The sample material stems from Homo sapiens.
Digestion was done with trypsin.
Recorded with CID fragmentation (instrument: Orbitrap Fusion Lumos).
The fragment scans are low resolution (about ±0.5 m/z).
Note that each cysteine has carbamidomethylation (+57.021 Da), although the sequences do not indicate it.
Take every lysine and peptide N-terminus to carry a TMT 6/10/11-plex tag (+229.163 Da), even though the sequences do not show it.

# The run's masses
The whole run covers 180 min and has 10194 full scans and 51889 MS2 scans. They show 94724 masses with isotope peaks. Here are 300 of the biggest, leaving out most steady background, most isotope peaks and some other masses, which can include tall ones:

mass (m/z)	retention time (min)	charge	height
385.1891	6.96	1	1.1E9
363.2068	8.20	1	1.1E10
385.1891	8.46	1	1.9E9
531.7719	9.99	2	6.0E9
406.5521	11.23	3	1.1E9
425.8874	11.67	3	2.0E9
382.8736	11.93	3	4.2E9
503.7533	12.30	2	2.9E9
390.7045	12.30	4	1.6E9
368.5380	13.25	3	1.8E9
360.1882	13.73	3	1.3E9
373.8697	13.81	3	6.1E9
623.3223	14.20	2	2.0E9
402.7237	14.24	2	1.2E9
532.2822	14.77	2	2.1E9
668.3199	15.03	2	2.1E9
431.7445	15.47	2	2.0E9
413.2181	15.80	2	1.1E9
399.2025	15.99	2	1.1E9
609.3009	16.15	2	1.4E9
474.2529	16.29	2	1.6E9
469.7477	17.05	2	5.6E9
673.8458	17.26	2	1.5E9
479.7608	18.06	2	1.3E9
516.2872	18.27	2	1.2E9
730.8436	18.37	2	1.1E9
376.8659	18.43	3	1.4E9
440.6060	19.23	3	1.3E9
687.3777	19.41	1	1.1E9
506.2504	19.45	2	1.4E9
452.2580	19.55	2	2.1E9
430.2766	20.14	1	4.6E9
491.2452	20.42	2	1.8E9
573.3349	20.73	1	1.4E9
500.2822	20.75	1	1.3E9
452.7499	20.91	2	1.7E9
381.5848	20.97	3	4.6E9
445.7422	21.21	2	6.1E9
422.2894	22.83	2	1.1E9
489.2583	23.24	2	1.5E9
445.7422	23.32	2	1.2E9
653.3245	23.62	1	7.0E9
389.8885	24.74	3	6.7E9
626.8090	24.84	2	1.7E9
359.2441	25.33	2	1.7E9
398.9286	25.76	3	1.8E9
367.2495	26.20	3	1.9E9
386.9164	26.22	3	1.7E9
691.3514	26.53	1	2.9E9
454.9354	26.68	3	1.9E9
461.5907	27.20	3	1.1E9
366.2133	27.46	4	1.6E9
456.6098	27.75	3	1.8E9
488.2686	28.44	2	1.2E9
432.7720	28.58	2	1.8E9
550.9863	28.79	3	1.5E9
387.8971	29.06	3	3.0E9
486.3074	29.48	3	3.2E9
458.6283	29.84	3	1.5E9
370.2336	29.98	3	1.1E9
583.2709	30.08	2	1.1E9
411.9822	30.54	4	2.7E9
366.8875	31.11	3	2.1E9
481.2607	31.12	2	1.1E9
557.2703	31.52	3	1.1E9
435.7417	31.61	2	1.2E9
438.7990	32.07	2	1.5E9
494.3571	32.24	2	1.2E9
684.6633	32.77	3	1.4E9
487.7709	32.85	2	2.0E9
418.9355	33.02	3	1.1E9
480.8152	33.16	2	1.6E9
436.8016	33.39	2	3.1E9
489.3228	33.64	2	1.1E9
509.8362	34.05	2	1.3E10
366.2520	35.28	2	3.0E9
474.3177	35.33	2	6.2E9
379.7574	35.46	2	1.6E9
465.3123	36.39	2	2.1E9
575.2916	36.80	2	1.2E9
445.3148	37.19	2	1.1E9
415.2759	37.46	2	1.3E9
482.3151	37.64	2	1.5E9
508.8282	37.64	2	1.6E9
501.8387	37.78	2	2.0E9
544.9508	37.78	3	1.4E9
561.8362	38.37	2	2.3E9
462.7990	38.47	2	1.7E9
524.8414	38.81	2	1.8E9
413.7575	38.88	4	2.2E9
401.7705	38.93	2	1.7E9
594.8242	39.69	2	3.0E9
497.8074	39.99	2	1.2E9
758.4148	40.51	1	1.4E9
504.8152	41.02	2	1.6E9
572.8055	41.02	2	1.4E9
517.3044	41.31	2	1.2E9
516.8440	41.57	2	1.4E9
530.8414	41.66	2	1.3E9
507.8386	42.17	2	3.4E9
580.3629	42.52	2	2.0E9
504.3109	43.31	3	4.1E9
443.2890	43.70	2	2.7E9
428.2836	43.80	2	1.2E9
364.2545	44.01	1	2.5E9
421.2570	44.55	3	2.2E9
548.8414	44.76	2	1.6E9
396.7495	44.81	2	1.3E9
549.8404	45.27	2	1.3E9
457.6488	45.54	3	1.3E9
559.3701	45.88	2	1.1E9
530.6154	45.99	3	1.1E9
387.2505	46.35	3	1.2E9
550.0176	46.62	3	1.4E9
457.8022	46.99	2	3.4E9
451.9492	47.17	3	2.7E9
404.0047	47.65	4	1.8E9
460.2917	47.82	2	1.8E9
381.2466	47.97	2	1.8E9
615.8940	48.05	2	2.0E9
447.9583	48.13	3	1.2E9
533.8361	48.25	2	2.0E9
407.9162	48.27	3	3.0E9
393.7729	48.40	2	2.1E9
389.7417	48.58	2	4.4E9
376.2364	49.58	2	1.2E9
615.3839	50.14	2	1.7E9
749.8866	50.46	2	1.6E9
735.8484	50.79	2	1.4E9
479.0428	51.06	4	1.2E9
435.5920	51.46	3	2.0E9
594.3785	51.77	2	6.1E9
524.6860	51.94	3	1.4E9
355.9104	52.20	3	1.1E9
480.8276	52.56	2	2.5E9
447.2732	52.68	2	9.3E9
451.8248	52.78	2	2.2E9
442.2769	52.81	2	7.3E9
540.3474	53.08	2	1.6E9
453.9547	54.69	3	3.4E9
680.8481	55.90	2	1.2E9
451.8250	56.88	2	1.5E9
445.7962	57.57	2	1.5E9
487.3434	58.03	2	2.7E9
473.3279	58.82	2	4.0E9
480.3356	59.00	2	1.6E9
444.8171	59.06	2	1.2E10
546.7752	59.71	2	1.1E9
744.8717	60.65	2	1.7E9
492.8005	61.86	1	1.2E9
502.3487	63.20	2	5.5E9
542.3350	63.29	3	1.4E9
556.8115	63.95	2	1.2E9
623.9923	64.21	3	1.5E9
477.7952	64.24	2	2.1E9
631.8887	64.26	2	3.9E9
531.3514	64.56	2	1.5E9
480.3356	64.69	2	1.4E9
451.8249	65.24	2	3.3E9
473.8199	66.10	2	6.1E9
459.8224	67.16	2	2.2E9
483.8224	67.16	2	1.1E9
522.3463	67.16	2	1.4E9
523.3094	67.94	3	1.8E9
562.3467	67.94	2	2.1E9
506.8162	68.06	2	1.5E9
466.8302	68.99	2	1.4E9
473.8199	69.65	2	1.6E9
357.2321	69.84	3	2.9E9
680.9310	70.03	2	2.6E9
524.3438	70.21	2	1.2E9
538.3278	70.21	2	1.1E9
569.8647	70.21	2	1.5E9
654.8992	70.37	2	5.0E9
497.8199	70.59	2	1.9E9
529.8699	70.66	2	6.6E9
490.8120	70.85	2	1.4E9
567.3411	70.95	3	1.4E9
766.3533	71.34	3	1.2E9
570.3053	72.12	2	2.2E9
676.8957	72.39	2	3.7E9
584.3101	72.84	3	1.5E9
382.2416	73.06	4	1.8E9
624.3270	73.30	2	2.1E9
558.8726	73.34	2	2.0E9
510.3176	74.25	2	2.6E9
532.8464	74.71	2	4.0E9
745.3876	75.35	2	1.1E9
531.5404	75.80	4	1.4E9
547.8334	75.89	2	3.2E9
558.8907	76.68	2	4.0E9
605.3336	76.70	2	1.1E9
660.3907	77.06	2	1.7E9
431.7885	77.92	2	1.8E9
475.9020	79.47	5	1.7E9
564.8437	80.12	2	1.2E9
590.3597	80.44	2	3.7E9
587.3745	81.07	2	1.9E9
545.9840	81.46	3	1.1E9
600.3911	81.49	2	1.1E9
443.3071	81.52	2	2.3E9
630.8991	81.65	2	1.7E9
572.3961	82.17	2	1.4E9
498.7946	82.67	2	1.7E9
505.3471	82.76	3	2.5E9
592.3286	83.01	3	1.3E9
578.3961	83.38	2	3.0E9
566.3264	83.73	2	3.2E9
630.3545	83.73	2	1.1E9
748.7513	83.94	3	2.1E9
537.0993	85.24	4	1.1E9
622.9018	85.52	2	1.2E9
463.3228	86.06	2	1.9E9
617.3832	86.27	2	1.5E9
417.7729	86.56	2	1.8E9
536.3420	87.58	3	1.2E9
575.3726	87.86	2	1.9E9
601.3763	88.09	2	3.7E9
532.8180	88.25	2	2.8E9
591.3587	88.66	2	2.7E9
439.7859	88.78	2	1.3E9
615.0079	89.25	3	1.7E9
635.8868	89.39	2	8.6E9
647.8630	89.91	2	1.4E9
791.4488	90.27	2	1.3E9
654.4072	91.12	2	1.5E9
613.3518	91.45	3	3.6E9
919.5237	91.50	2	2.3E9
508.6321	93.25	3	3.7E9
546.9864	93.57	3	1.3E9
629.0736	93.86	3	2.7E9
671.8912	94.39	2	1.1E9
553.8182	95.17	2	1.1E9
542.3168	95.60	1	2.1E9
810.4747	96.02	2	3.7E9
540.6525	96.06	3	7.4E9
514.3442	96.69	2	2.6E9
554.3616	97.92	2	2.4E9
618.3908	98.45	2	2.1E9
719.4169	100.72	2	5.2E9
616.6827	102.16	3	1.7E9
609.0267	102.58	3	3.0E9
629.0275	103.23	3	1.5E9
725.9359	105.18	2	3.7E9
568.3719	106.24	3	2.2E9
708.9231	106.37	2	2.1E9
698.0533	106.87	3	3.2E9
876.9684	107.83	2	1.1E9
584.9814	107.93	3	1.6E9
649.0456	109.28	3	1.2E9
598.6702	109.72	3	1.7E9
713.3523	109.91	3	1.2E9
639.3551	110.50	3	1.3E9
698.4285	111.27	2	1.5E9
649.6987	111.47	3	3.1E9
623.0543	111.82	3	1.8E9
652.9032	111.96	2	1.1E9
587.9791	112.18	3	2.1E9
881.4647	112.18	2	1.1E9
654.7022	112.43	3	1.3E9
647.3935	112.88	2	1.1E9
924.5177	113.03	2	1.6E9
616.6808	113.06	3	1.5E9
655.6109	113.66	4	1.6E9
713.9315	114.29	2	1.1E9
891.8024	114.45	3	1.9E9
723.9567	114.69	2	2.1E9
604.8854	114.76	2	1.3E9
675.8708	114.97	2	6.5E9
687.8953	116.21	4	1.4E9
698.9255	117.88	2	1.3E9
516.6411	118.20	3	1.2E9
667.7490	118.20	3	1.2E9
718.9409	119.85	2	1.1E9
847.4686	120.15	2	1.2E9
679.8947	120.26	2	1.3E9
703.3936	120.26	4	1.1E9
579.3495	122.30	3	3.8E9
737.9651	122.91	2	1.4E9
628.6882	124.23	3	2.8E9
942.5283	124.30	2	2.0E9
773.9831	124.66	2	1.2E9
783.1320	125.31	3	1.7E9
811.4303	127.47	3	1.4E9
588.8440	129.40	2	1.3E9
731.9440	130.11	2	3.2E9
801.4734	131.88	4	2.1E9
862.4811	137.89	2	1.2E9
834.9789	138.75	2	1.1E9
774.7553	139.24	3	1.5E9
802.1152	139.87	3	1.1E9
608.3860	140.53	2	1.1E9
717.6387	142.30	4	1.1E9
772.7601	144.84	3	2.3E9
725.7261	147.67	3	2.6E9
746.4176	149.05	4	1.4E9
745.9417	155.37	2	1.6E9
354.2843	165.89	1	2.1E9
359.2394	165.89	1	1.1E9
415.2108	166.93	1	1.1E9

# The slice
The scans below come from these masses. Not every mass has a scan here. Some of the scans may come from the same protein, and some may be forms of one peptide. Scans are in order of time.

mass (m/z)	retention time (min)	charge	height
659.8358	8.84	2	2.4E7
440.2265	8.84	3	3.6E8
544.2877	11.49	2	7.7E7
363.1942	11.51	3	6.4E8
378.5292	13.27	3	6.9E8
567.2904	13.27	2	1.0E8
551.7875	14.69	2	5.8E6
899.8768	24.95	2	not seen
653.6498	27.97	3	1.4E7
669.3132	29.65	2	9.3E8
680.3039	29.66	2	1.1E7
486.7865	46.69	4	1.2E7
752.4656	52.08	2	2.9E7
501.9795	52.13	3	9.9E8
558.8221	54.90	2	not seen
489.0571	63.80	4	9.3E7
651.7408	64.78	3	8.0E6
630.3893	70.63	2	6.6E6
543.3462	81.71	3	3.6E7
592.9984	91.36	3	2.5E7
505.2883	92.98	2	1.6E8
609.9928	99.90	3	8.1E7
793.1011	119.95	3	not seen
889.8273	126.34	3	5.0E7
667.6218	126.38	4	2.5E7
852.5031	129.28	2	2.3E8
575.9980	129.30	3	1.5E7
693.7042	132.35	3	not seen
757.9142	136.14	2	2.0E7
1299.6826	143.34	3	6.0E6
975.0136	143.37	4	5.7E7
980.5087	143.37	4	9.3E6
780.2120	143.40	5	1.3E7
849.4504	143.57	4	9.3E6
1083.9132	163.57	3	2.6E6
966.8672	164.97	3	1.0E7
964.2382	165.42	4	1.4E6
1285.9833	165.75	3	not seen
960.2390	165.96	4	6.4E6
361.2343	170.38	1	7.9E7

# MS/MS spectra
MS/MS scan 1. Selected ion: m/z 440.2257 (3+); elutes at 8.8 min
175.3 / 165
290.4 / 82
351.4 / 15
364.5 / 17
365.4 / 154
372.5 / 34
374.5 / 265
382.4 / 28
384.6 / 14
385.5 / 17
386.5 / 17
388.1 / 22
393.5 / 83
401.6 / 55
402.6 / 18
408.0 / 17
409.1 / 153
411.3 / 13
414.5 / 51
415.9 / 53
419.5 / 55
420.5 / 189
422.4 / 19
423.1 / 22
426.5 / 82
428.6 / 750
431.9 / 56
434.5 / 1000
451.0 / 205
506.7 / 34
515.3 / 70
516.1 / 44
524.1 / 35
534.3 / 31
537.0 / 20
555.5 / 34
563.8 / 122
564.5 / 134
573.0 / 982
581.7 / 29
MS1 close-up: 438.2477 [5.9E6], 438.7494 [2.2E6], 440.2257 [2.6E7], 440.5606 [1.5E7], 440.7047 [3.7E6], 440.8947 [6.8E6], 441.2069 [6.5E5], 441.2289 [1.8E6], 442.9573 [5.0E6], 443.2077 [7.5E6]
Fragment ions: 175.3 (y1) | 290.4 (y2) | 419.5 (y3) | 534.3 (y4) | 374.5 (y6(2+)) | 393.5 (b5(2+)) | 451.0 (b6(2+)) | 573.0 (b8(2+)) | 365.4 (y6-H2O(2+)) | 426.5 (b2-NH3) | 555.5 (b3-NH3) | 434.5 (precursor-H2O(3+))
Rank 1: RGEGRDEDR (prob. 0.95)

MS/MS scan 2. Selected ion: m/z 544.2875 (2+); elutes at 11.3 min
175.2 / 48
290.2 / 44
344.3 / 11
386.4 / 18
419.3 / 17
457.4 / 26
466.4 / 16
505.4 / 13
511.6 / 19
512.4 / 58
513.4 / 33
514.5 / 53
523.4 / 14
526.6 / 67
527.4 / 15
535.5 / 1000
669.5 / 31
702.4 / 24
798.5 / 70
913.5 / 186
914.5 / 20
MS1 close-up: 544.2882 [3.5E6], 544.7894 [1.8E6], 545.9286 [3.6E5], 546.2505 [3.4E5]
Fragment ions: 175.2 (y1) | 290.2 (y2) | 419.3 (y3) | 702.4 (y6) | 386.4 (b1) | 669.5 (b4) | 798.5 (b5) | 913.5 (b6) | 457.4 (b6(2+)) | 523.4 (b3-NH3) | 512.4 (a3) | 535.5 (precursor-H2O(2+)) | 914.5 (b6+i)
Rank 1: RGPEEDR (prob. 0.95)

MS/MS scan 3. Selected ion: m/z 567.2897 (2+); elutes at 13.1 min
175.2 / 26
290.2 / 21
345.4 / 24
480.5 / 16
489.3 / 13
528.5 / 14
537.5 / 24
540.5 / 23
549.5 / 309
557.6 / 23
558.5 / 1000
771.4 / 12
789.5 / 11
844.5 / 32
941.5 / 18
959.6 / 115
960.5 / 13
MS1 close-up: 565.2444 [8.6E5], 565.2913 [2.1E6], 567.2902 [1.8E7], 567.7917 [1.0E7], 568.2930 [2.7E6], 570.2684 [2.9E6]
Fragment ions: 175.2 (y1) | 290.2 (y2) | 789.5 (y6) | 345.4 (b1) | 844.5 (b5) | 959.6 (b6) | 771.4 (y6-H2O) | 941.5 (b6-H2O) | 558.5 (precursor-H2O(2+)) | 960.5 (b6+i)
Rank 1: DVDREDR (prob. 0.90)

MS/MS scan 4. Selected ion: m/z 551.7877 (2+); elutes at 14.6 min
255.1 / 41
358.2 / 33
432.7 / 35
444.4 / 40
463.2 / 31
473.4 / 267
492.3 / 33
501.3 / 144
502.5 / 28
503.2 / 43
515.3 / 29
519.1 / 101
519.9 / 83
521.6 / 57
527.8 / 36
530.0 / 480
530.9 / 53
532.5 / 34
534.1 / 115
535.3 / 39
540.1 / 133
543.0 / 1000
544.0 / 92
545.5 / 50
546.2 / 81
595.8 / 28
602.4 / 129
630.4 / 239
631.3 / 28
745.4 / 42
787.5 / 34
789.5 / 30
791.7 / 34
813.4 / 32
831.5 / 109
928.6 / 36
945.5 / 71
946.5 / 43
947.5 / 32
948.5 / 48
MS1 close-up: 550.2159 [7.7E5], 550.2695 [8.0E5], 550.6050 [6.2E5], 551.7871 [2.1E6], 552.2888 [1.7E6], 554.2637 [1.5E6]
Fragment ions: 501.3 (y5) | 630.4 (y6) | 745.4 (y7) | 358.2 (b1) | 473.4 (b2) | 602.4 (b3) | 831.5 (b6) | 928.6 (b7) | 255.1 (y2-NH3) | 813.4 (b6-H2O) | 543.0 (precursor-H2O(2+)) | 502.5 (y5+i) | 631.3 (y6+i)
Rank 1: QDEAGTPR (prob. 0.99)

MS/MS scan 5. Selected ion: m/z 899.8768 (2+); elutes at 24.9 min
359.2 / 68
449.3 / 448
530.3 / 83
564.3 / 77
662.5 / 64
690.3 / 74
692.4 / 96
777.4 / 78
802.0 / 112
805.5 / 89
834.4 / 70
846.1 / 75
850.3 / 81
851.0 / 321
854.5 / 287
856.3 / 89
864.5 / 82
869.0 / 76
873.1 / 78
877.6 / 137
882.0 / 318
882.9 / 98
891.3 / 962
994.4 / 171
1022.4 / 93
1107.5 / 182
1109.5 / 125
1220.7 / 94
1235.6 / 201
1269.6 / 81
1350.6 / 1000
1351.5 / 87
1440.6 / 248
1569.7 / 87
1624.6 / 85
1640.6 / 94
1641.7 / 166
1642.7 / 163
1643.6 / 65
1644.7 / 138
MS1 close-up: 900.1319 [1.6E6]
Fragment ions: 449.3 (y3) | 564.3 (y4) | 805.5 (y6) | 1022.4 (y8) | 1109.5 (y9) | 1269.6 (y10) | 1440.6 (y12) | 359.2 (b1) | 530.3 (b3) | 690.3 (b4) | 777.4 (b5) | 834.4 (b6) | 994.4 (b7) | 1107.5 (b8) | 1235.6 (b9) | 1350.6 (b10) | 1624.6 (b12) | 662.5 (a4) | 692.4 (y5 or y11(2+)) | 891.3 (precursor-H2O(2+)) | 1351.5 (b10+i)
Rank 1: EGNCSGCIQDCNR (prob. 0.99)

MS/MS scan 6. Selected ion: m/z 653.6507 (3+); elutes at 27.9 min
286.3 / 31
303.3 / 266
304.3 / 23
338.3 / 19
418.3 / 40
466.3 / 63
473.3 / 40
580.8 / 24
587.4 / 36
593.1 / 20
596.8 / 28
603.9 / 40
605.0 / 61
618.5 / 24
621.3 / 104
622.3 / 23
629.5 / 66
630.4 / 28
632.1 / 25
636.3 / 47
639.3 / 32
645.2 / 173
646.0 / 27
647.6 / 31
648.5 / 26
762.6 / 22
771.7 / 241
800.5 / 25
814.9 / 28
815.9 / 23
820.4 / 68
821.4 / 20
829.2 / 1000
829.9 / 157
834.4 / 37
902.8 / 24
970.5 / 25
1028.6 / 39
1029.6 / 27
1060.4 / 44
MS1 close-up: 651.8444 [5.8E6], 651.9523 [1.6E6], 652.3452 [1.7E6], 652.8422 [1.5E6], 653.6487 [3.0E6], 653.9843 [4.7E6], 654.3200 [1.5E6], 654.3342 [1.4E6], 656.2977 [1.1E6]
Fragment ions: 418.3 (y3) | 466.3 (y7(2+)) | 645.2 (y10(2+)) | 814.9 (y13(2+)) | 800.5 (b5) | 1028.6 (b7) | 771.7 (b11(2+)) | 829.2 (b12(2+)) | 286.3 (y2-NH3) | 303.3 (y2 or a1)
Rank 1: TPNEEIDRQNDDQR (prob. 0.90)

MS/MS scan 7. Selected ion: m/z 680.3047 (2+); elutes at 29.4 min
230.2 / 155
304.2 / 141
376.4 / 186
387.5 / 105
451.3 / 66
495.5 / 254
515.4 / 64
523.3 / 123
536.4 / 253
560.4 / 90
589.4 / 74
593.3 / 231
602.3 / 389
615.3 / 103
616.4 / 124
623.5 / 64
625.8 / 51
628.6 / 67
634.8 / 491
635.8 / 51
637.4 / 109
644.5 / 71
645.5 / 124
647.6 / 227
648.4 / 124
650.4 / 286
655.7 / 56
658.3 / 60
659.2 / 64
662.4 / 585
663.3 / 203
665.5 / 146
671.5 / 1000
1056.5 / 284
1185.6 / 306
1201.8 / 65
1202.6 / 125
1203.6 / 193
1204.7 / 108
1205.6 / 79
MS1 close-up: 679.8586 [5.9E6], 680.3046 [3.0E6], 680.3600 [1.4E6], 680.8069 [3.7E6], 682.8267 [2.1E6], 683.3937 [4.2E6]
Fragment ions: none made
Rank 1: unidentified

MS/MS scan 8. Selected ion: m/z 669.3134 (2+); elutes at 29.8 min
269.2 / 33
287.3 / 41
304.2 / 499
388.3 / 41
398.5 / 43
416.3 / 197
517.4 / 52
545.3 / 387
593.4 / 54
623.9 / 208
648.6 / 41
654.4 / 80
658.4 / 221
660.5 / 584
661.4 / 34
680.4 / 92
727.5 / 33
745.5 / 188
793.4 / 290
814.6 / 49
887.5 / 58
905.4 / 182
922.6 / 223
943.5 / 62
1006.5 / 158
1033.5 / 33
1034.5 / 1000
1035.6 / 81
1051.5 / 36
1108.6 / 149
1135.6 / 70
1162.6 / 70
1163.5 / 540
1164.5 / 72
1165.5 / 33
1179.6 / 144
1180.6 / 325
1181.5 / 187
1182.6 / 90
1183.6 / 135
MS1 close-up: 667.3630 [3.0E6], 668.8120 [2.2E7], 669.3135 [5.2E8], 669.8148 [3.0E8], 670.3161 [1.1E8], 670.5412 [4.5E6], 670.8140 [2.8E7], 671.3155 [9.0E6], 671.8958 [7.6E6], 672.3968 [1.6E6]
Fragment ions: 304.2 (y2) | 680.4 (y5) | 793.4 (y6) | 922.6 (y7) | 1051.5 (y8) | 287.3 (b1) | 416.3 (b2) | 545.3 (b3) | 658.4 (b4) | 745.5 (b5) | 905.4 (b6) | 1034.5 (b7) | 1163.5 (b8) | 1033.5 (y8-H2O) | 727.5 (b5-H2O) | 887.5 (b6-H2O) | 388.3 (a2) | 1006.5 (a7) | 1135.6 (a8) | 660.5 (precursor-H2O(2+)) | 1035.6 (b7+i) | 1164.5 (b8+i)
Rank 1: GEELSCEER (prob. 0.99)

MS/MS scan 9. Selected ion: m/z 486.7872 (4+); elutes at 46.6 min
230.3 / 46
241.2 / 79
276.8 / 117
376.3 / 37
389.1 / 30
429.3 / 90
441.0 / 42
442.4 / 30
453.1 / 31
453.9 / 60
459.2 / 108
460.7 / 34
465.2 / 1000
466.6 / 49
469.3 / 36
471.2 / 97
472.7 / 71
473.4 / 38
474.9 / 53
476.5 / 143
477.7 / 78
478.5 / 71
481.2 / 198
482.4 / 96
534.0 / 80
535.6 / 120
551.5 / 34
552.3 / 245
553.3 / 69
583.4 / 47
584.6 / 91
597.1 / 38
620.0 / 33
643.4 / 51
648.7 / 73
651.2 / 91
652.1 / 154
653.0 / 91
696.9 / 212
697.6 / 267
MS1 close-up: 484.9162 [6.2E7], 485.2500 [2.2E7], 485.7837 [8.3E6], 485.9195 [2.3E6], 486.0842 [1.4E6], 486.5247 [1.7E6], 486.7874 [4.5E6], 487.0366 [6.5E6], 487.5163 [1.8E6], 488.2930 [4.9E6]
Fragment ions: 376.3 (y1) | 476.5 (y4(2+)) | 534.0 (y5(2+)) | 584.6 (y6(2+)) | 620.0 (y7(2+)) | 696.9 (y9(2+)) | 465.2 (y9(3+)) | 481.2 (b2) | 552.3 (b3) | 276.8 (b3(2+)) | 553.3 (b3+i)
Rank 1: NHAPGATDAFKK (prob. 0.99)

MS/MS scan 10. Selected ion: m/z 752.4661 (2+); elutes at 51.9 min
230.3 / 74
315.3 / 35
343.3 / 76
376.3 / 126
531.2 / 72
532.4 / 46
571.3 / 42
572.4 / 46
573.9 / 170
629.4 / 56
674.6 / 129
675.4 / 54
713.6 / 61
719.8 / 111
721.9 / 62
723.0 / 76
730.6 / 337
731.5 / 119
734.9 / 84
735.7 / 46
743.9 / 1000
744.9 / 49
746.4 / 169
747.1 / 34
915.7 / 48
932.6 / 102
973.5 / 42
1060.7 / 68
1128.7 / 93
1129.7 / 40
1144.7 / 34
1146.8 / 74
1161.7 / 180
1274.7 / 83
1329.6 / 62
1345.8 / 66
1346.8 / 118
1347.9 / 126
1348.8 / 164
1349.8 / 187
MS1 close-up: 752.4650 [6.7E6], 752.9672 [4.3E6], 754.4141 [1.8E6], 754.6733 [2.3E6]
Fragment ions: 376.3 (y1) | 532.4 (y2) | 746.4 (y4) | 932.6 (y6) | 1060.7 (y7) | 1161.7 (y8) | 343.3 (b1) | 572.4 (b3) | 629.4 (b4) | 1128.7 (b8) | 915.7 (y6-NH3) | 1144.7 (y8-NH3) | 315.3 (a1) | 743.9 (precursor-H2O(2+)) | 1129.7 (b8+i)
Rank 1: LTQGETLRK (prob. 0.99)

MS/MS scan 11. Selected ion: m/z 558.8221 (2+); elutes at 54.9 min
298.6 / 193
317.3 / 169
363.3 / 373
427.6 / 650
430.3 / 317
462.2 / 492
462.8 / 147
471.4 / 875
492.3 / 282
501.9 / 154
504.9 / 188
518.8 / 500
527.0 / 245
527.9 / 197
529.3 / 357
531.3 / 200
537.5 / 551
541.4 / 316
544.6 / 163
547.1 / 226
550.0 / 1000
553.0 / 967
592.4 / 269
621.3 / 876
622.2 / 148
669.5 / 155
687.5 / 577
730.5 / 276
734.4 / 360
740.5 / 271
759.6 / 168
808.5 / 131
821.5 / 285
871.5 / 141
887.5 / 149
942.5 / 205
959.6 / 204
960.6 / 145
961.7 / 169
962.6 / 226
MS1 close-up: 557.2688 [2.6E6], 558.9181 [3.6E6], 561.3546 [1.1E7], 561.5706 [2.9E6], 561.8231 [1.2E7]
Fragment ions: 687.5 (y7) | 317.3 (b1) | 430.3 (b2) | 669.5 (b5) | 740.5 (b6) | 871.5 (b7) | 942.5 (b8) | 550.0 (precursor-H2O(2+))
Rank 1: SLPAAAMAR (prob. 0.95)

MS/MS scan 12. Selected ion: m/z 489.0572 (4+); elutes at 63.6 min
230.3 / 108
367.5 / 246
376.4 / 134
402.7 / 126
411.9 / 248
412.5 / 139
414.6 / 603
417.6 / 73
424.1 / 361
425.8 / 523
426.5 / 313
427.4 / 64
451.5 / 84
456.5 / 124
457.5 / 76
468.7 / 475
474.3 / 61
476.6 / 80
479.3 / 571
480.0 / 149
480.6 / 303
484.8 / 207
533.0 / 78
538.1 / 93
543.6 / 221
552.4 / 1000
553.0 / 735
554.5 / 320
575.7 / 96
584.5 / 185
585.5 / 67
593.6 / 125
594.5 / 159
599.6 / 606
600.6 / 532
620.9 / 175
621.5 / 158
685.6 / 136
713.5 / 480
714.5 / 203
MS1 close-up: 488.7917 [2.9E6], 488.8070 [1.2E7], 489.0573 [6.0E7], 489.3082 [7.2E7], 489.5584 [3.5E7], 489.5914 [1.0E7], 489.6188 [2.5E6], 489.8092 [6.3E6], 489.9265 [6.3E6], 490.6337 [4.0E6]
Fragment ions: 376.4 (y1) | 367.5 (y2(2+)) | 424.1 (y3(2+)) | 552.4 (y5(2+)) | 620.9 (y6(2+)) | 414.6 (y6(3+)) | 685.6 (y7(2+)) | 456.5 (b2) | 584.5 (b3) | 713.5 (b4) | 425.8 (b5(2+)) | 554.5 (b7(2+)) | 484.8 (precursor-H2O(4+)) | 585.5 (b3+i) | 714.5 (b4+i)
Rank 1: ILQEHEQIKK (prob. 0.99)

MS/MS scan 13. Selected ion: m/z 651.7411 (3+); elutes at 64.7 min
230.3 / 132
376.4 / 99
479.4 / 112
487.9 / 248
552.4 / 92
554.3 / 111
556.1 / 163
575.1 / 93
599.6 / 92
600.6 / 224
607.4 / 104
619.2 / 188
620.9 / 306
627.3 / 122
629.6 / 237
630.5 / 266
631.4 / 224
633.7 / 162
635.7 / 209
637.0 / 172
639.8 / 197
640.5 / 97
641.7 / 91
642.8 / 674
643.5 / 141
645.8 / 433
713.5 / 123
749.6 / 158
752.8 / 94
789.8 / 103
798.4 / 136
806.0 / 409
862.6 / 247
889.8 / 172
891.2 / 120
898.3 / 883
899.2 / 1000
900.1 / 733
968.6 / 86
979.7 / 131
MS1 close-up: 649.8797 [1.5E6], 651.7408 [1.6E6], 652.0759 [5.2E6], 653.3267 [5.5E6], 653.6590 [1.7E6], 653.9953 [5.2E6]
Same neutral mass as scan 12, at another charge. Shared peaks include that scan's b4, b7(2+), y1, y5(2+) and y6(2+).
Fragment ions: 376.4 (y1) | 487.9 (y4(2+)) | 552.4 (y5(2+)) | 620.9 (y6(2+)) | 749.6 (y8(2+)) | 806.0 (y9(2+)) | 713.5 (b4) | 979.7 (b6) | 554.3 (b7(2+)) | 789.8 (b9(2+)) | 645.8 (precursor-H2O(3+))
Rank 1: ILQEHEQIKK (prob. 0.99)

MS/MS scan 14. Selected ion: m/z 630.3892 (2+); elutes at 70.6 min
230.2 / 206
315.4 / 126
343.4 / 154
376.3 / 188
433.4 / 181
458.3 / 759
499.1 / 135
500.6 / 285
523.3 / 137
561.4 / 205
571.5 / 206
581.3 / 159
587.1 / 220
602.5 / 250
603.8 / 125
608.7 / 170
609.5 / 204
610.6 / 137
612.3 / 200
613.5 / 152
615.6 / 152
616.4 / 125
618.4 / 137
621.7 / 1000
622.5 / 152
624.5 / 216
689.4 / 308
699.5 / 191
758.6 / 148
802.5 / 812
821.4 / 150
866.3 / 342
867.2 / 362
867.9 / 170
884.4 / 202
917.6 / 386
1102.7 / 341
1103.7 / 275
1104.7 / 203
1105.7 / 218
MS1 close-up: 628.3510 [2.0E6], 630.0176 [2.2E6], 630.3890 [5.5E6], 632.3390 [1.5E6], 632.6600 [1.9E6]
Fragment ions: 376.3 (y1) | 433.4 (y2) | 561.4 (y3) | 689.4 (y5) | 802.5 (y6) | 917.6 (y7) | 343.4 (b1) | 458.3 (b2) | 571.5 (b3) | 699.5 (b5) | 884.4 (b7) | 315.4 (a1) | 621.7 (precursor-H2O(2+))
Rank 1: LDLGAQGK (prob. 0.99)

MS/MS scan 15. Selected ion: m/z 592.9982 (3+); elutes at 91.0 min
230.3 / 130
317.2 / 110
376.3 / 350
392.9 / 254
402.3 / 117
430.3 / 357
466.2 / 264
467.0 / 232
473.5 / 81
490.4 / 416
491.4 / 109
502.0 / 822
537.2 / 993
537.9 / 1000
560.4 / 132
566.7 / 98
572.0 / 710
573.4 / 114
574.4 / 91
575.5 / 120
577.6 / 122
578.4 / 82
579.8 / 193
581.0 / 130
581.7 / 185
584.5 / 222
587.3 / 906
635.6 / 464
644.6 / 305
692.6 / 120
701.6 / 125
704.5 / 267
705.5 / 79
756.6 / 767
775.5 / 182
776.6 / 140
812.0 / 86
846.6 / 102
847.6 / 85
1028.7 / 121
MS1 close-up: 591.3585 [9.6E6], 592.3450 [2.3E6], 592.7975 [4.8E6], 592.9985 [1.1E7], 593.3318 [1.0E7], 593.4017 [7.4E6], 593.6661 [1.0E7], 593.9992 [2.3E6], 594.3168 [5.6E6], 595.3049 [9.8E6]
Fragment ions: 376.3 (y1) | 490.4 (y2) | 704.5 (y4) | 775.5 (y5) | 846.6 (y6) | 560.4 (b3) | 392.9 (b5(2+)) | 466.2 (b6(2+)) | 502.0 (b7(2+)) | 537.2 (b8(2+)) | 644.6 (b10(2+)) | 701.6 (b11(2+)) | 573.4 (y3-H2O) | 635.6 (b10-H2O(2+)) | 692.6 (b11-H2O(2+)) | 587.3 (precursor-H2O(3+)) | 491.4 (y2+i) | 705.5 (y4+i)
Rank 1: CGLSHFAALTNK (prob. 0.99)

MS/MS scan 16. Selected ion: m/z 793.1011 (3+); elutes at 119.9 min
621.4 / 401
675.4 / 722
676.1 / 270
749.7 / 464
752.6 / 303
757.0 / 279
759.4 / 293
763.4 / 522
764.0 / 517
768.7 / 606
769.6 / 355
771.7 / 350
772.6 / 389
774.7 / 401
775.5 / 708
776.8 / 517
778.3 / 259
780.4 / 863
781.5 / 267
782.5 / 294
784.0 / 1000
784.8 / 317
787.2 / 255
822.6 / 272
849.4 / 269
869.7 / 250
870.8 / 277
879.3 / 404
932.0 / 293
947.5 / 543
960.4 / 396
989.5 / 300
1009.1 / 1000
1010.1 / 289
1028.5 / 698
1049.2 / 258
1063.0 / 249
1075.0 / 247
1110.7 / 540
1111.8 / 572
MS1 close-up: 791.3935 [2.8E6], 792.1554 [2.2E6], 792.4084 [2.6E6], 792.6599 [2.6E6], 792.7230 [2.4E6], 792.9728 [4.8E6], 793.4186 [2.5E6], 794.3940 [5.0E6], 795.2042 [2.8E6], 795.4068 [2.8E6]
Fragment ions: 768.7 (y5) | 1028.5 (y7) | 822.6 (y10(2+)) | 960.4 (y12(2+)) | 1009.1 (y13(2+)) | 675.4 (b7(2+)) | 621.4 (y4 or b3) | 879.3 (y11(2+) or b10(2+)) | 787.2 (precursor-H2O(3+)) | 769.6 (y5+i)
Rank 1: MPYLKEEPYFGMGK (prob. 0.99)

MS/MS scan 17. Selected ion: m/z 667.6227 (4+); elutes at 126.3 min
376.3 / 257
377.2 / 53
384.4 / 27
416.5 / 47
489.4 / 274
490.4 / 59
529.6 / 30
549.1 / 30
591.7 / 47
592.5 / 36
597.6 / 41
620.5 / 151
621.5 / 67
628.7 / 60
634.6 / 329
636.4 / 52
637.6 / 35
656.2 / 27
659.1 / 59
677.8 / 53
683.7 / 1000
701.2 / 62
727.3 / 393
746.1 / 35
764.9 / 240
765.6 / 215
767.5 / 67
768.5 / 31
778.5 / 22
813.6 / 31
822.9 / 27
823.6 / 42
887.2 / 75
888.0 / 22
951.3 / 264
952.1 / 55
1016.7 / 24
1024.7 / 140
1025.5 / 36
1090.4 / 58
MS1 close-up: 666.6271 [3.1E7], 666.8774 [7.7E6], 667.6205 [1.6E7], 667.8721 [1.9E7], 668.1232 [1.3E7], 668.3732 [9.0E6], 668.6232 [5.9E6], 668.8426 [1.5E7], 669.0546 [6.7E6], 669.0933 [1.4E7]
Fragment ions: 376.3 (y1) | 489.4 (y2) | 620.5 (y3) | 767.5 (y4) | 384.4 (y4(2+)) | 634.6 (y8(2+)) | 416.5 (b3(2+)) | 636.4 (b7(2+)) | 701.2 (b8(2+)) | 765.6 (b9(2+)) | 887.2 (b11(2+)) | 951.3 (b12(2+)) | 1024.7 (b13(2+)) | 1090.4 (b14(2+)) | 813.6 (b3-H2O) | 377.2 (y1+i) | 490.4 (y2+i) | 621.5 (y3+i) | 768.5 (y4+i)
Rank 1: MKIPETLEEDQQFMLK (prob. 0.99)

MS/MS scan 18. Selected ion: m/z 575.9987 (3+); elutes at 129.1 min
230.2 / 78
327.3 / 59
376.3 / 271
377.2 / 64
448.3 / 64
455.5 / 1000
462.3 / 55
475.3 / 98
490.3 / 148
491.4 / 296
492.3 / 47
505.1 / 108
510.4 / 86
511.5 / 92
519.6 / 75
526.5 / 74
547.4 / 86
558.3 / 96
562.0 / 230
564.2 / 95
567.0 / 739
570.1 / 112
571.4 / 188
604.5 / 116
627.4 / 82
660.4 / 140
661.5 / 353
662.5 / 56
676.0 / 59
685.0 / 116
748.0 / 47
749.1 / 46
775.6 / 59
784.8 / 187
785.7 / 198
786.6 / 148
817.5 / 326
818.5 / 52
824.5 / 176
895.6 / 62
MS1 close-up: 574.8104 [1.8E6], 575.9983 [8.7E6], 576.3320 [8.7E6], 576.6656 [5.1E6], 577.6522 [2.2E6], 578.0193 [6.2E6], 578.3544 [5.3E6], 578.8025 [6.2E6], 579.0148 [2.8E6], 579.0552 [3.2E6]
Fragment ions: none made
Rank 1: no peptide assigned

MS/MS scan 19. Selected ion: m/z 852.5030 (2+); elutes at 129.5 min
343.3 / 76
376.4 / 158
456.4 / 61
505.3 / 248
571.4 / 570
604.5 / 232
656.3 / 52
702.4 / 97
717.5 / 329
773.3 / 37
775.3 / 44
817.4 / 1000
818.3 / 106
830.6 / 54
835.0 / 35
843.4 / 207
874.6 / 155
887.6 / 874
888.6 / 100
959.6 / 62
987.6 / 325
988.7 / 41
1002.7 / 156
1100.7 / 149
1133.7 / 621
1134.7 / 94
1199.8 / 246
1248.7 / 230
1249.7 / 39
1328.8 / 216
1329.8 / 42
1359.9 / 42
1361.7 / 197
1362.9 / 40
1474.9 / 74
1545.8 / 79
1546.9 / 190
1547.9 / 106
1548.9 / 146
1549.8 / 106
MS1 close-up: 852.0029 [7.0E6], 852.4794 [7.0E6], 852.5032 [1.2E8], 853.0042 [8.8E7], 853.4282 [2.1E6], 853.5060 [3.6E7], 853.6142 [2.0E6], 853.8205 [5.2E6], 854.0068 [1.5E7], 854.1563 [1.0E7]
Fragment ions: 376.4 (y1) | 505.3 (y2) | 604.5 (y3) | 717.5 (y4) | 830.6 (y5) | 887.6 (y6) | 1002.7 (y7) | 1133.7 (y8) | 1248.7 (y9) | 1361.7 (y10) | 343.3 (b1) | 456.4 (b2) | 571.4 (b3) | 702.4 (b4) | 817.4 (b5) | 874.6 (b6) | 987.6 (b7) | 1100.7 (b8) | 1199.8 (b9) | 1328.8 (b10) | 959.6 (a7) | 843.4 (precursor-H2O(2+)) | 818.3 (b5+i) | 888.6 (y6+i) | 988.7 (b7+i) | 1134.7 (y8+i) | 1249.7 (y9+i) | 1329.8 (b10+i) | 1362.9 (y10+i)
Rank 1: LLDMDGIIVEK (prob. 0.99)

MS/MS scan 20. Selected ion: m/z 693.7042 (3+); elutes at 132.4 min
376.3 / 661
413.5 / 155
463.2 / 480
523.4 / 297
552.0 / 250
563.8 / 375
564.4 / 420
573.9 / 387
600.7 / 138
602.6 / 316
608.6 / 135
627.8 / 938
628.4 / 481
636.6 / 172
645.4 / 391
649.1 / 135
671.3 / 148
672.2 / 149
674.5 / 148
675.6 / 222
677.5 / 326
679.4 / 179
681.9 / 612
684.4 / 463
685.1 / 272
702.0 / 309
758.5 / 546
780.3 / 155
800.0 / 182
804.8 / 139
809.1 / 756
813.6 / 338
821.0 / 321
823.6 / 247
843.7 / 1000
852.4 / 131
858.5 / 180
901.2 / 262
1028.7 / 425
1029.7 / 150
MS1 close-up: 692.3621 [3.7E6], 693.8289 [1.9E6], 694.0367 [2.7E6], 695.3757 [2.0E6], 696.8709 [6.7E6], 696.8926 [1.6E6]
Fragment ions: 376.3 (y1) | 463.2 (y2) | 564.4 (y3) | 677.5 (y4) | 563.8 (b7(2+)) | 645.4 (b8(2+)) | 702.0 (b9(2+)) | 758.5 (b10(2+)) | 809.1 (b11(2+)) | 852.4 (b12(2+)) | 636.6 (b8-H2O(2+)) | 800.0 (b11-H2O(2+)) | 843.7 (b12-H2O(2+))
Rank 1: MENFNNFYILTSK (prob. 0.90)

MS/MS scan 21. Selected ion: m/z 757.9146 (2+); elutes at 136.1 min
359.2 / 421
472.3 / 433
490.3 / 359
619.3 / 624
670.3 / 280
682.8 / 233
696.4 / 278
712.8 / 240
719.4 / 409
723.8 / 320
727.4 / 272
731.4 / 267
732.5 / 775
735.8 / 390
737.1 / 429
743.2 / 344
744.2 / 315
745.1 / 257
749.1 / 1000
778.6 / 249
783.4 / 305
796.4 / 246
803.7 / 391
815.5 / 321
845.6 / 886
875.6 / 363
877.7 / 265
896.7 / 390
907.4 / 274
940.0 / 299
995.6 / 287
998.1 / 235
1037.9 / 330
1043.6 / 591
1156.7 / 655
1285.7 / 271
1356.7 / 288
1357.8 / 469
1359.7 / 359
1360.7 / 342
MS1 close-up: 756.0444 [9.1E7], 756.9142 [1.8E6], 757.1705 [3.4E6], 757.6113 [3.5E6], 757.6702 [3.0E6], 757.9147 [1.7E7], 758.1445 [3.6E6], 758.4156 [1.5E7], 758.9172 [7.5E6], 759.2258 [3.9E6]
Fragment ions: 670.3 (y5) | 783.4 (y6) | 896.7 (y7) | 1043.6 (y8) | 1156.7 (y9) | 359.2 (b1) | 472.3 (b2) | 619.3 (b3) | 732.5 (b4) | 845.6 (b5) | 749.1 (precursor-H2O(2+))
Rank 1: ELFLIMNSYR (prob. 0.99)

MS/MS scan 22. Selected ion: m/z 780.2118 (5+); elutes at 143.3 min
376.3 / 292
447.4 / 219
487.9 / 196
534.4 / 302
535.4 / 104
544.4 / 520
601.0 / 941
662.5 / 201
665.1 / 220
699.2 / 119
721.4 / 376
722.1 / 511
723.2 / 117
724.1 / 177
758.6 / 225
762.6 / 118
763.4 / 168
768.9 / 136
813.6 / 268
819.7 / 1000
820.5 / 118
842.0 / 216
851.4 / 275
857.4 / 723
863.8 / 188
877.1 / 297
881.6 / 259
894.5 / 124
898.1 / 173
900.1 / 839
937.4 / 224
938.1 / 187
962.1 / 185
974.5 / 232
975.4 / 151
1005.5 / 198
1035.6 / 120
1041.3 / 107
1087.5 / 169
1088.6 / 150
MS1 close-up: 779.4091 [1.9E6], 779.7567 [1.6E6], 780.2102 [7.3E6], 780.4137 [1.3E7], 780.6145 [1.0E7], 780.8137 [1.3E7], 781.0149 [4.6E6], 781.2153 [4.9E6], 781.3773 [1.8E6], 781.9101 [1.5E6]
Fragment ions: 376.3 (y1) | 447.4 (y2) | 534.4 (y3) | 662.5 (y4) | 819.7 (y18(3+)) | 857.4 (y19(3+)) | 900.1 (y20(3+)) | 974.5 (b7) | 1087.5 (b8) | 544.4 (b8(2+)) | 601.0 (b9(2+)) | 721.4 (b11(2+)) | 535.4 (y3+i) | 975.4 (b7+i)
Rank 1: DDVAQTDLLQIDPNFGSKEDFDSLLQSAK (prob. 0.90)

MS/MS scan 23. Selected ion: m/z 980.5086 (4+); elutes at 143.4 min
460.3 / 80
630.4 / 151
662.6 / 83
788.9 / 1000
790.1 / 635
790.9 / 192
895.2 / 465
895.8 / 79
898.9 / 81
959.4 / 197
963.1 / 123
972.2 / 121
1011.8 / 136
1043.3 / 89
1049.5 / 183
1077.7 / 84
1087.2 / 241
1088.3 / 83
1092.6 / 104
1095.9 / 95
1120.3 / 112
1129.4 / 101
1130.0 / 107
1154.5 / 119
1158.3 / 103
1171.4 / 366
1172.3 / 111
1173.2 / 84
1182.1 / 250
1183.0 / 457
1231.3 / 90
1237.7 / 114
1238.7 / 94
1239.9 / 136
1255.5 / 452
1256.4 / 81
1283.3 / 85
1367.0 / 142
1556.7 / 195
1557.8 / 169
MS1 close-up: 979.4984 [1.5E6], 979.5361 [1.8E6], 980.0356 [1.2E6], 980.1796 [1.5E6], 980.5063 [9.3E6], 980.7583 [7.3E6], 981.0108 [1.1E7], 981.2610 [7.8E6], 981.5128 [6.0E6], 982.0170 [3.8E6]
Fragment ions: none made
Rank 1: none found

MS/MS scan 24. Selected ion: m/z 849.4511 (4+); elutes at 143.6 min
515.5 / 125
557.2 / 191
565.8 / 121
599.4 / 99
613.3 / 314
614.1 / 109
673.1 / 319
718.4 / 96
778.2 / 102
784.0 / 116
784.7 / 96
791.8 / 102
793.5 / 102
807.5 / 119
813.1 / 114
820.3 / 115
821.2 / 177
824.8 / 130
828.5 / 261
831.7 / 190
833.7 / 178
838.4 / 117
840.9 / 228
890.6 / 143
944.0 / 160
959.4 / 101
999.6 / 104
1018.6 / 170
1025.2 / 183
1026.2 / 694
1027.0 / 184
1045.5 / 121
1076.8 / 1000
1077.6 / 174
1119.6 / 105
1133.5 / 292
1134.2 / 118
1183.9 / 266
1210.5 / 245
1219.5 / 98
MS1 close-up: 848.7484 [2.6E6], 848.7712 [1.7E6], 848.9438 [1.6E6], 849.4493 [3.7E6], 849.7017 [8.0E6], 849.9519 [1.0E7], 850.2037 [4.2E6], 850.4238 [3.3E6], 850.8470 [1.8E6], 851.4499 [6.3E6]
Fragment ions: 1026.2 (y17(2+)) | 1076.8 (y18(2+)) | 1133.5 (y19(2+)) | 1219.5 (y21(2+)) | 673.1 (b11(2+)) | 828.5 (b6-NH3) | 1183.9 (y20(2+) or b20-H2O(2+))
Rank 1: SLQTADIATITPDQVRPIAYIDFENAFR (prob. 0.75); alternatively anything else (prob. 0.25)

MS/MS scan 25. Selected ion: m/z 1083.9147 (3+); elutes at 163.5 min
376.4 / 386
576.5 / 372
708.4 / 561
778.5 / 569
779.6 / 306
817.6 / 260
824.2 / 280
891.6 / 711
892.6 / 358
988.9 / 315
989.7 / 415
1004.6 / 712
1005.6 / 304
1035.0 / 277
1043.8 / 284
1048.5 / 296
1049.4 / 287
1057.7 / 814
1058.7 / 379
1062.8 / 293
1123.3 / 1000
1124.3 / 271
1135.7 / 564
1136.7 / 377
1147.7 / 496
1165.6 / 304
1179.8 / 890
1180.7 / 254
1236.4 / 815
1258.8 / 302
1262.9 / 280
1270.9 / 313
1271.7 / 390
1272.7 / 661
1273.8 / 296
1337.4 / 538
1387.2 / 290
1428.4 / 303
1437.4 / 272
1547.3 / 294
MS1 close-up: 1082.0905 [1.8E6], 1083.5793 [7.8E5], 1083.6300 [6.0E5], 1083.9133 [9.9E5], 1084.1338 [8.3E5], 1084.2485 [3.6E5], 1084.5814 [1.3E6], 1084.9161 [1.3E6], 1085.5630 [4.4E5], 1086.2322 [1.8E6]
Fragment ions: 376.4 (y1) | 576.5 (y3) | 778.5 (y5) | 891.6 (y6) | 1004.6 (y7) | 1135.7 (y8) | 1272.7 (y9) | 824.2 (y12(2+)) | 1165.6 (y18(2+)) | 708.4 (b4) | 1048.5 (b7) | 1147.7 (b8) | 988.9 (b15(2+)) | 1057.7 (b16(2+)) | 1123.3 (b17(2+)) | 1179.8 (b18(2+)) | 1236.4 (b19(2+)) | 1337.4 (b21(2+)) | 1437.4 (b23(2+)) | 1428.4 (b23-H2O(2+)) | 779.6 (y5+i) | 892.6 (y6+i) | 1005.6 (y7+i) | 1136.7 (y8+i) | 1273.8 (y9+i)
Rank 1: ETTFPDQVQDLVFNLHMILSDTVK selected as M+1 (prob. 0.95)

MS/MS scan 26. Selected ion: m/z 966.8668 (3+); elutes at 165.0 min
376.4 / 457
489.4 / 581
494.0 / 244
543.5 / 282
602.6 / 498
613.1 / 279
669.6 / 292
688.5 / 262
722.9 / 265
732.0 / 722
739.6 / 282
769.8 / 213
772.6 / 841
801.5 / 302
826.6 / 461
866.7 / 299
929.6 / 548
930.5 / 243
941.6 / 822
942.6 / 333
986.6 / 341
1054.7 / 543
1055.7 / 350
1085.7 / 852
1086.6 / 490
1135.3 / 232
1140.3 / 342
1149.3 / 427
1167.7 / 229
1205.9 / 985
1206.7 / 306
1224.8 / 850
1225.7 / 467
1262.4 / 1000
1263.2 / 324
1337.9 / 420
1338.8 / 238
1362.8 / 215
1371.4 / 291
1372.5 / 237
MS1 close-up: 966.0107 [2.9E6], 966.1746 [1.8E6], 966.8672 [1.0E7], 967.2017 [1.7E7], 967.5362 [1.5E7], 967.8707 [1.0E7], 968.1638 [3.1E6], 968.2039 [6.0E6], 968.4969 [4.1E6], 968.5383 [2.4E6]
Fragment ions: 376.4 (y1) | 489.4 (y2) | 602.6 (y3) | 739.6 (y4) | 826.6 (y5) | 941.6 (y6) | 1054.7 (y7) | 1167.7 (y8) | 1224.8 (y9) | 613.1 (y9(2+)) | 1337.9 (y10) | 669.6 (y10(2+)) | 769.8 (y12(2+)) | 688.5 (b4) | 801.5 (b5) | 732.0 (b11(2+)) | 866.7 (b14(2+)) | 1149.3 (b19(2+)) | 1205.9 (b20(2+)) | 1262.4 (b21(2+)) | 722.9 (b11-H2O(2+)) | 772.6 (b12-H2O(2+)) | 1140.3 (b19-H2O(2+)) | 942.6 (y6+i) | 1055.7 (y7+i) | 1225.7 (y9+i) | 1338.8 (y10+i)
Rank 1: VETELQ[+0.9840]GVCDTVLGLLDSHLIK (prob. 0.60); alternatively anything else (prob. 0.40)

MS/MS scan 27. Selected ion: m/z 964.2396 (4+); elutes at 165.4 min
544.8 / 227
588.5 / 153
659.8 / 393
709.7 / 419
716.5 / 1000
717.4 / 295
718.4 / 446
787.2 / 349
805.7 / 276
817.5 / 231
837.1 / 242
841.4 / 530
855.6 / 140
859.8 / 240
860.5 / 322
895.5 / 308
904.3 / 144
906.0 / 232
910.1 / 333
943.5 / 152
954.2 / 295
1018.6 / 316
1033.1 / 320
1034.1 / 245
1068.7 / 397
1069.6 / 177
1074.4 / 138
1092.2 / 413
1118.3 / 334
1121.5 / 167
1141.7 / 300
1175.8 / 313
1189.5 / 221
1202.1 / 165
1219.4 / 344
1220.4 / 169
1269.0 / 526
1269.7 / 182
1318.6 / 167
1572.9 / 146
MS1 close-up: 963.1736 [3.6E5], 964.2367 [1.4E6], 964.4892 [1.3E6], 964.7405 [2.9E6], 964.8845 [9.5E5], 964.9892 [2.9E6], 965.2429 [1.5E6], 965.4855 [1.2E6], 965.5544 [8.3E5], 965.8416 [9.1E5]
Fragment ions: 718.4 (y6) | 817.5 (y7) | 1572.9 (y14) | 787.2 (y14(2+)) | 910.1 (y16(2+)) | 1033.1 (y18(2+)) | 1068.7 (y19(2+)) | 1118.3 (y20(2+)) | 1175.8 (y21(2+)) | 1219.4 (y22(2+)) | 1269.0 (y23(2+)) | 588.5 (b4) | 716.5 (b5) | 544.8 (b8(2+)) | 1018.6 (b17(2+)) | 1092.2 (b18(2+)) | 1141.7 (b19(2+)) | 1318.6 (b10 or y24(2+)) | 717.4 (b5+i)
Rank 1: SSLAQPQM[+15.9949]MVVSDVADMFVPLLDGFLVNVNESR (prob. 0.80); alternatively SSLAQPQMM[+15.9949]VVSDVADMFVPLLDGFLVNVNESR (prob. 0.10)
Too few site-determining ions to place the modification firmly.

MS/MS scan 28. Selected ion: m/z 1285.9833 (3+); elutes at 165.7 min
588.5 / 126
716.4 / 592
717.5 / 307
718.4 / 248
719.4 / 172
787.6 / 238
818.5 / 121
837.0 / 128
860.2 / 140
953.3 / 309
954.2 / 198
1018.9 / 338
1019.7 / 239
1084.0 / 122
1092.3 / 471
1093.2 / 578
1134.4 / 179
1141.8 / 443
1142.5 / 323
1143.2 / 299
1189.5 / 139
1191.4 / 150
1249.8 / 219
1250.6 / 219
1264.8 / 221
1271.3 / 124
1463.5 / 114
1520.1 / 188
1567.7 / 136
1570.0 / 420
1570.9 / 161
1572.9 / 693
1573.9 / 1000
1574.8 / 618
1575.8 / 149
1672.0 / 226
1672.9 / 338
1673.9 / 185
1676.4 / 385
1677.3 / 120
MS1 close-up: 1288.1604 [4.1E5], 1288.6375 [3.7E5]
Fragment ions: 718.4 (y6) | 1249.8 (y11) | 1572.9 (y14) | 1672.0 (y15) | 1570.0 (y28(2+)) | 588.5 (b4) | 716.4 (b5) | 860.2 (b14(2+)) | 953.3 (b16(2+)) | 1018.9 (b17(2+)) | 1092.3 (b18(2+)) | 1141.8 (b19(2+)) | 717.5 (b5+i)
Rank 1: SSLAQPQMM[+15.9949]VVSDVADMFVPLLDGFLVNVNESR selected as M+2 (prob. 0.15); alternatively SSLAQPQM[+15.9949]MVVSDVADMFVPLLDGFLVNVNESR selected as M+2 (prob. 0.15); alternatively SSLAQPQMM[+15.9949]VVSDVADMFVPLLDGFLVNVN[+0.9840]ESR selected as M+1 (prob. 0.10); alternatively SSLAQPQMM[+15.9949]VVSDVADMFVPLLDGFLVN[+0.9840]VNESR selected as M+1 (prob. 0.10); alternatively anything else (prob. 0.50)

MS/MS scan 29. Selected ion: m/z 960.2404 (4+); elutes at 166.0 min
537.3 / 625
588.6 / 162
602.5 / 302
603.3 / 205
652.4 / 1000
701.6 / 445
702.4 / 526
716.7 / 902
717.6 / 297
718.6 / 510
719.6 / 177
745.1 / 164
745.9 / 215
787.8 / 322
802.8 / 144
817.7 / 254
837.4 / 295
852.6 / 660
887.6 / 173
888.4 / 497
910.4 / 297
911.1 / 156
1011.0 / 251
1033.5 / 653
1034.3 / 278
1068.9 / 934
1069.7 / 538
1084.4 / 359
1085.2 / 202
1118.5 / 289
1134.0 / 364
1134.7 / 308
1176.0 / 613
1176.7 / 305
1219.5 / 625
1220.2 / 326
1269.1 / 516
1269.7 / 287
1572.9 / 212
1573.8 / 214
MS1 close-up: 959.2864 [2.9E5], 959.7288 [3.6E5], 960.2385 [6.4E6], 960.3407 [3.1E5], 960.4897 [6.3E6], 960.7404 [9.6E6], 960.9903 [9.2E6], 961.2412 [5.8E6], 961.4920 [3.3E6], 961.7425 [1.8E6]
Fragment ions: 718.6 (y6) | 817.7 (y7) | 1134.7 (y10) | 1572.9 (y14) | 910.4 (y16(2+)) | 1033.5 (y18(2+)) | 1068.9 (y19(2+)) | 1118.5 (y20(2+)) | 1176.0 (y21(2+)) | 1219.5 (y22(2+)) | 1269.1 (y23(2+)) | 588.6 (b4) | 716.7 (b5) | 745.1 (b12(2+)) | 802.8 (b13(2+)) | 887.6 (b15(2+)) | 1011.0 (b17(2+)) | 1084.4 (b18(2+)) | 1134.0 (b19(2+)) | 717.6 (b5+i) | 719.6 (y6+i) | 1573.8 (y14+i)
Rank 1: SSLAQPQMMVVSDVADMFVPLLDGFLVNVNESR (prob. 0.90)

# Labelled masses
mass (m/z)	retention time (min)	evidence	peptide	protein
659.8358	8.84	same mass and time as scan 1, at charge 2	RGEGRDEDR	EIF3A
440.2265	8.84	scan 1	RGEGRDEDR	EIF3A
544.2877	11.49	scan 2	RGPEEDR	EIF3A
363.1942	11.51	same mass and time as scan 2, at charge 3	RGPEEDR	EIF3A
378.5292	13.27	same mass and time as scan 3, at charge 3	DVDREDR	EIF3A
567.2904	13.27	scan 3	DVDREDR	EIF3A
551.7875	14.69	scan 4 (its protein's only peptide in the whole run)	QDEAGTPR	DENND4B (rests on one peptide)
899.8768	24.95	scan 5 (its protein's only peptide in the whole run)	EGNCSGCIQDCNR	SPAG1 (rests on one peptide)
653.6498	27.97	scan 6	TPNEEIDRQNDDQR	DOCK7
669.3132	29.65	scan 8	GEELSCEER	SFN
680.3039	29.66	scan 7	unknown	-
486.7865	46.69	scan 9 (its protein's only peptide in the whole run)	NHAPGATDAFKK	DNAJB14 (rests on one peptide)
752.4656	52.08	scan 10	LTQGETLRK	DHCR24
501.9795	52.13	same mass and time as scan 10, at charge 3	LTQGETLRK	DHCR24
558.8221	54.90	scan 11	SLPAAAMAR	SF1 (or a close relative)
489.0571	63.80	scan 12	ILQEHEQIKK	EIF3A
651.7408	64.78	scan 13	ILQEHEQIKK	EIF3A
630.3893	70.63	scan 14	LDLGAQGK	CBX4
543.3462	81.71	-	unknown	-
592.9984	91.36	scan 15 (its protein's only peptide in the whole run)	CGLSHFAALTNK	RCC1L (rests on one peptide)
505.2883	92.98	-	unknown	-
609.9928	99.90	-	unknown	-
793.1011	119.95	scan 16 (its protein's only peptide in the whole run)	MPYLKEEPYFGMGK	FTO (rests on one peptide)
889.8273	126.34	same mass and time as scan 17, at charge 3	MKIPETLEEDQQFMLK	SEC63
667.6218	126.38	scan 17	MKIPETLEEDQQFMLK	SEC63
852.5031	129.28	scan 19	LLDMDGIIVEK	EIF3A
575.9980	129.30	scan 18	unknown	-
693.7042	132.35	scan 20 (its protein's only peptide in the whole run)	MENFNNFYILTSK	STK17B (rests on one peptide)
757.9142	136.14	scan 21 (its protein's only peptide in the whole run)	ELFLIMNSYR	UTP25 (rests on one peptide)
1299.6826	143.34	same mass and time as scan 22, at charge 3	DDVAQTDLLQIDPNFGSKEDFDSLLQSAK	SLC3A2
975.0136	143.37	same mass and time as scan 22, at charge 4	DDVAQTDLLQIDPNFGSKEDFDSLLQSAK	SLC3A2
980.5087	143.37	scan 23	unknown	-
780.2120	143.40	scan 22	DDVAQTDLLQIDPNFGSKEDFDSLLQSAK	SLC3A2
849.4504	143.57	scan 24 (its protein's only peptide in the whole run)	SLQTADIATITPDQVRPIAYIDFENAFR (uncertain)	FIGNL1, if the peptide is right (rests on one peptide)
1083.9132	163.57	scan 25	ETTFPDQVQDLVFNLHMILSDTVK selected as M+1	DOCK7
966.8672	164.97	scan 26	VETELQ[+0.9840]GVCDTVLGLLDSHLIK (uncertain)	SFN, if the peptide is right
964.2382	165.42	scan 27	SSLAQPQM[+15.9949]MVVSDVADMFVPLLDGFLVNVNESR (site uncertain)	SEC24C
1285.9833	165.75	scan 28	SSLAQPQMM[+15.9949]VVSDVADMFVPLLDGFLVNVNESR selected as M+2 (only a guess)	SEC24C, if the peptide is right
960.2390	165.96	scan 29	SSLAQPQMMVVSDVADMFVPLLDGFLVNVNESR	SEC24C
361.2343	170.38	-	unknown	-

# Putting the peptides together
- Scans 1, 2, 3, 12, 13 and 19: 5 peptides of Eukaryotic translation initiation factor 3 subunit A (EIF3A, Q14152). These scans cover residues 341-351, 624-633, 920-928, 970-976 and 1232-1238 of its 1382 residues.
- Scans 6 and 25: 2 peptides of Dedicator of cytokinesis protein 7 (DOCK7, Q96N67). These scans cover residues 214-227 and 1635-1658 of its 2140 residues.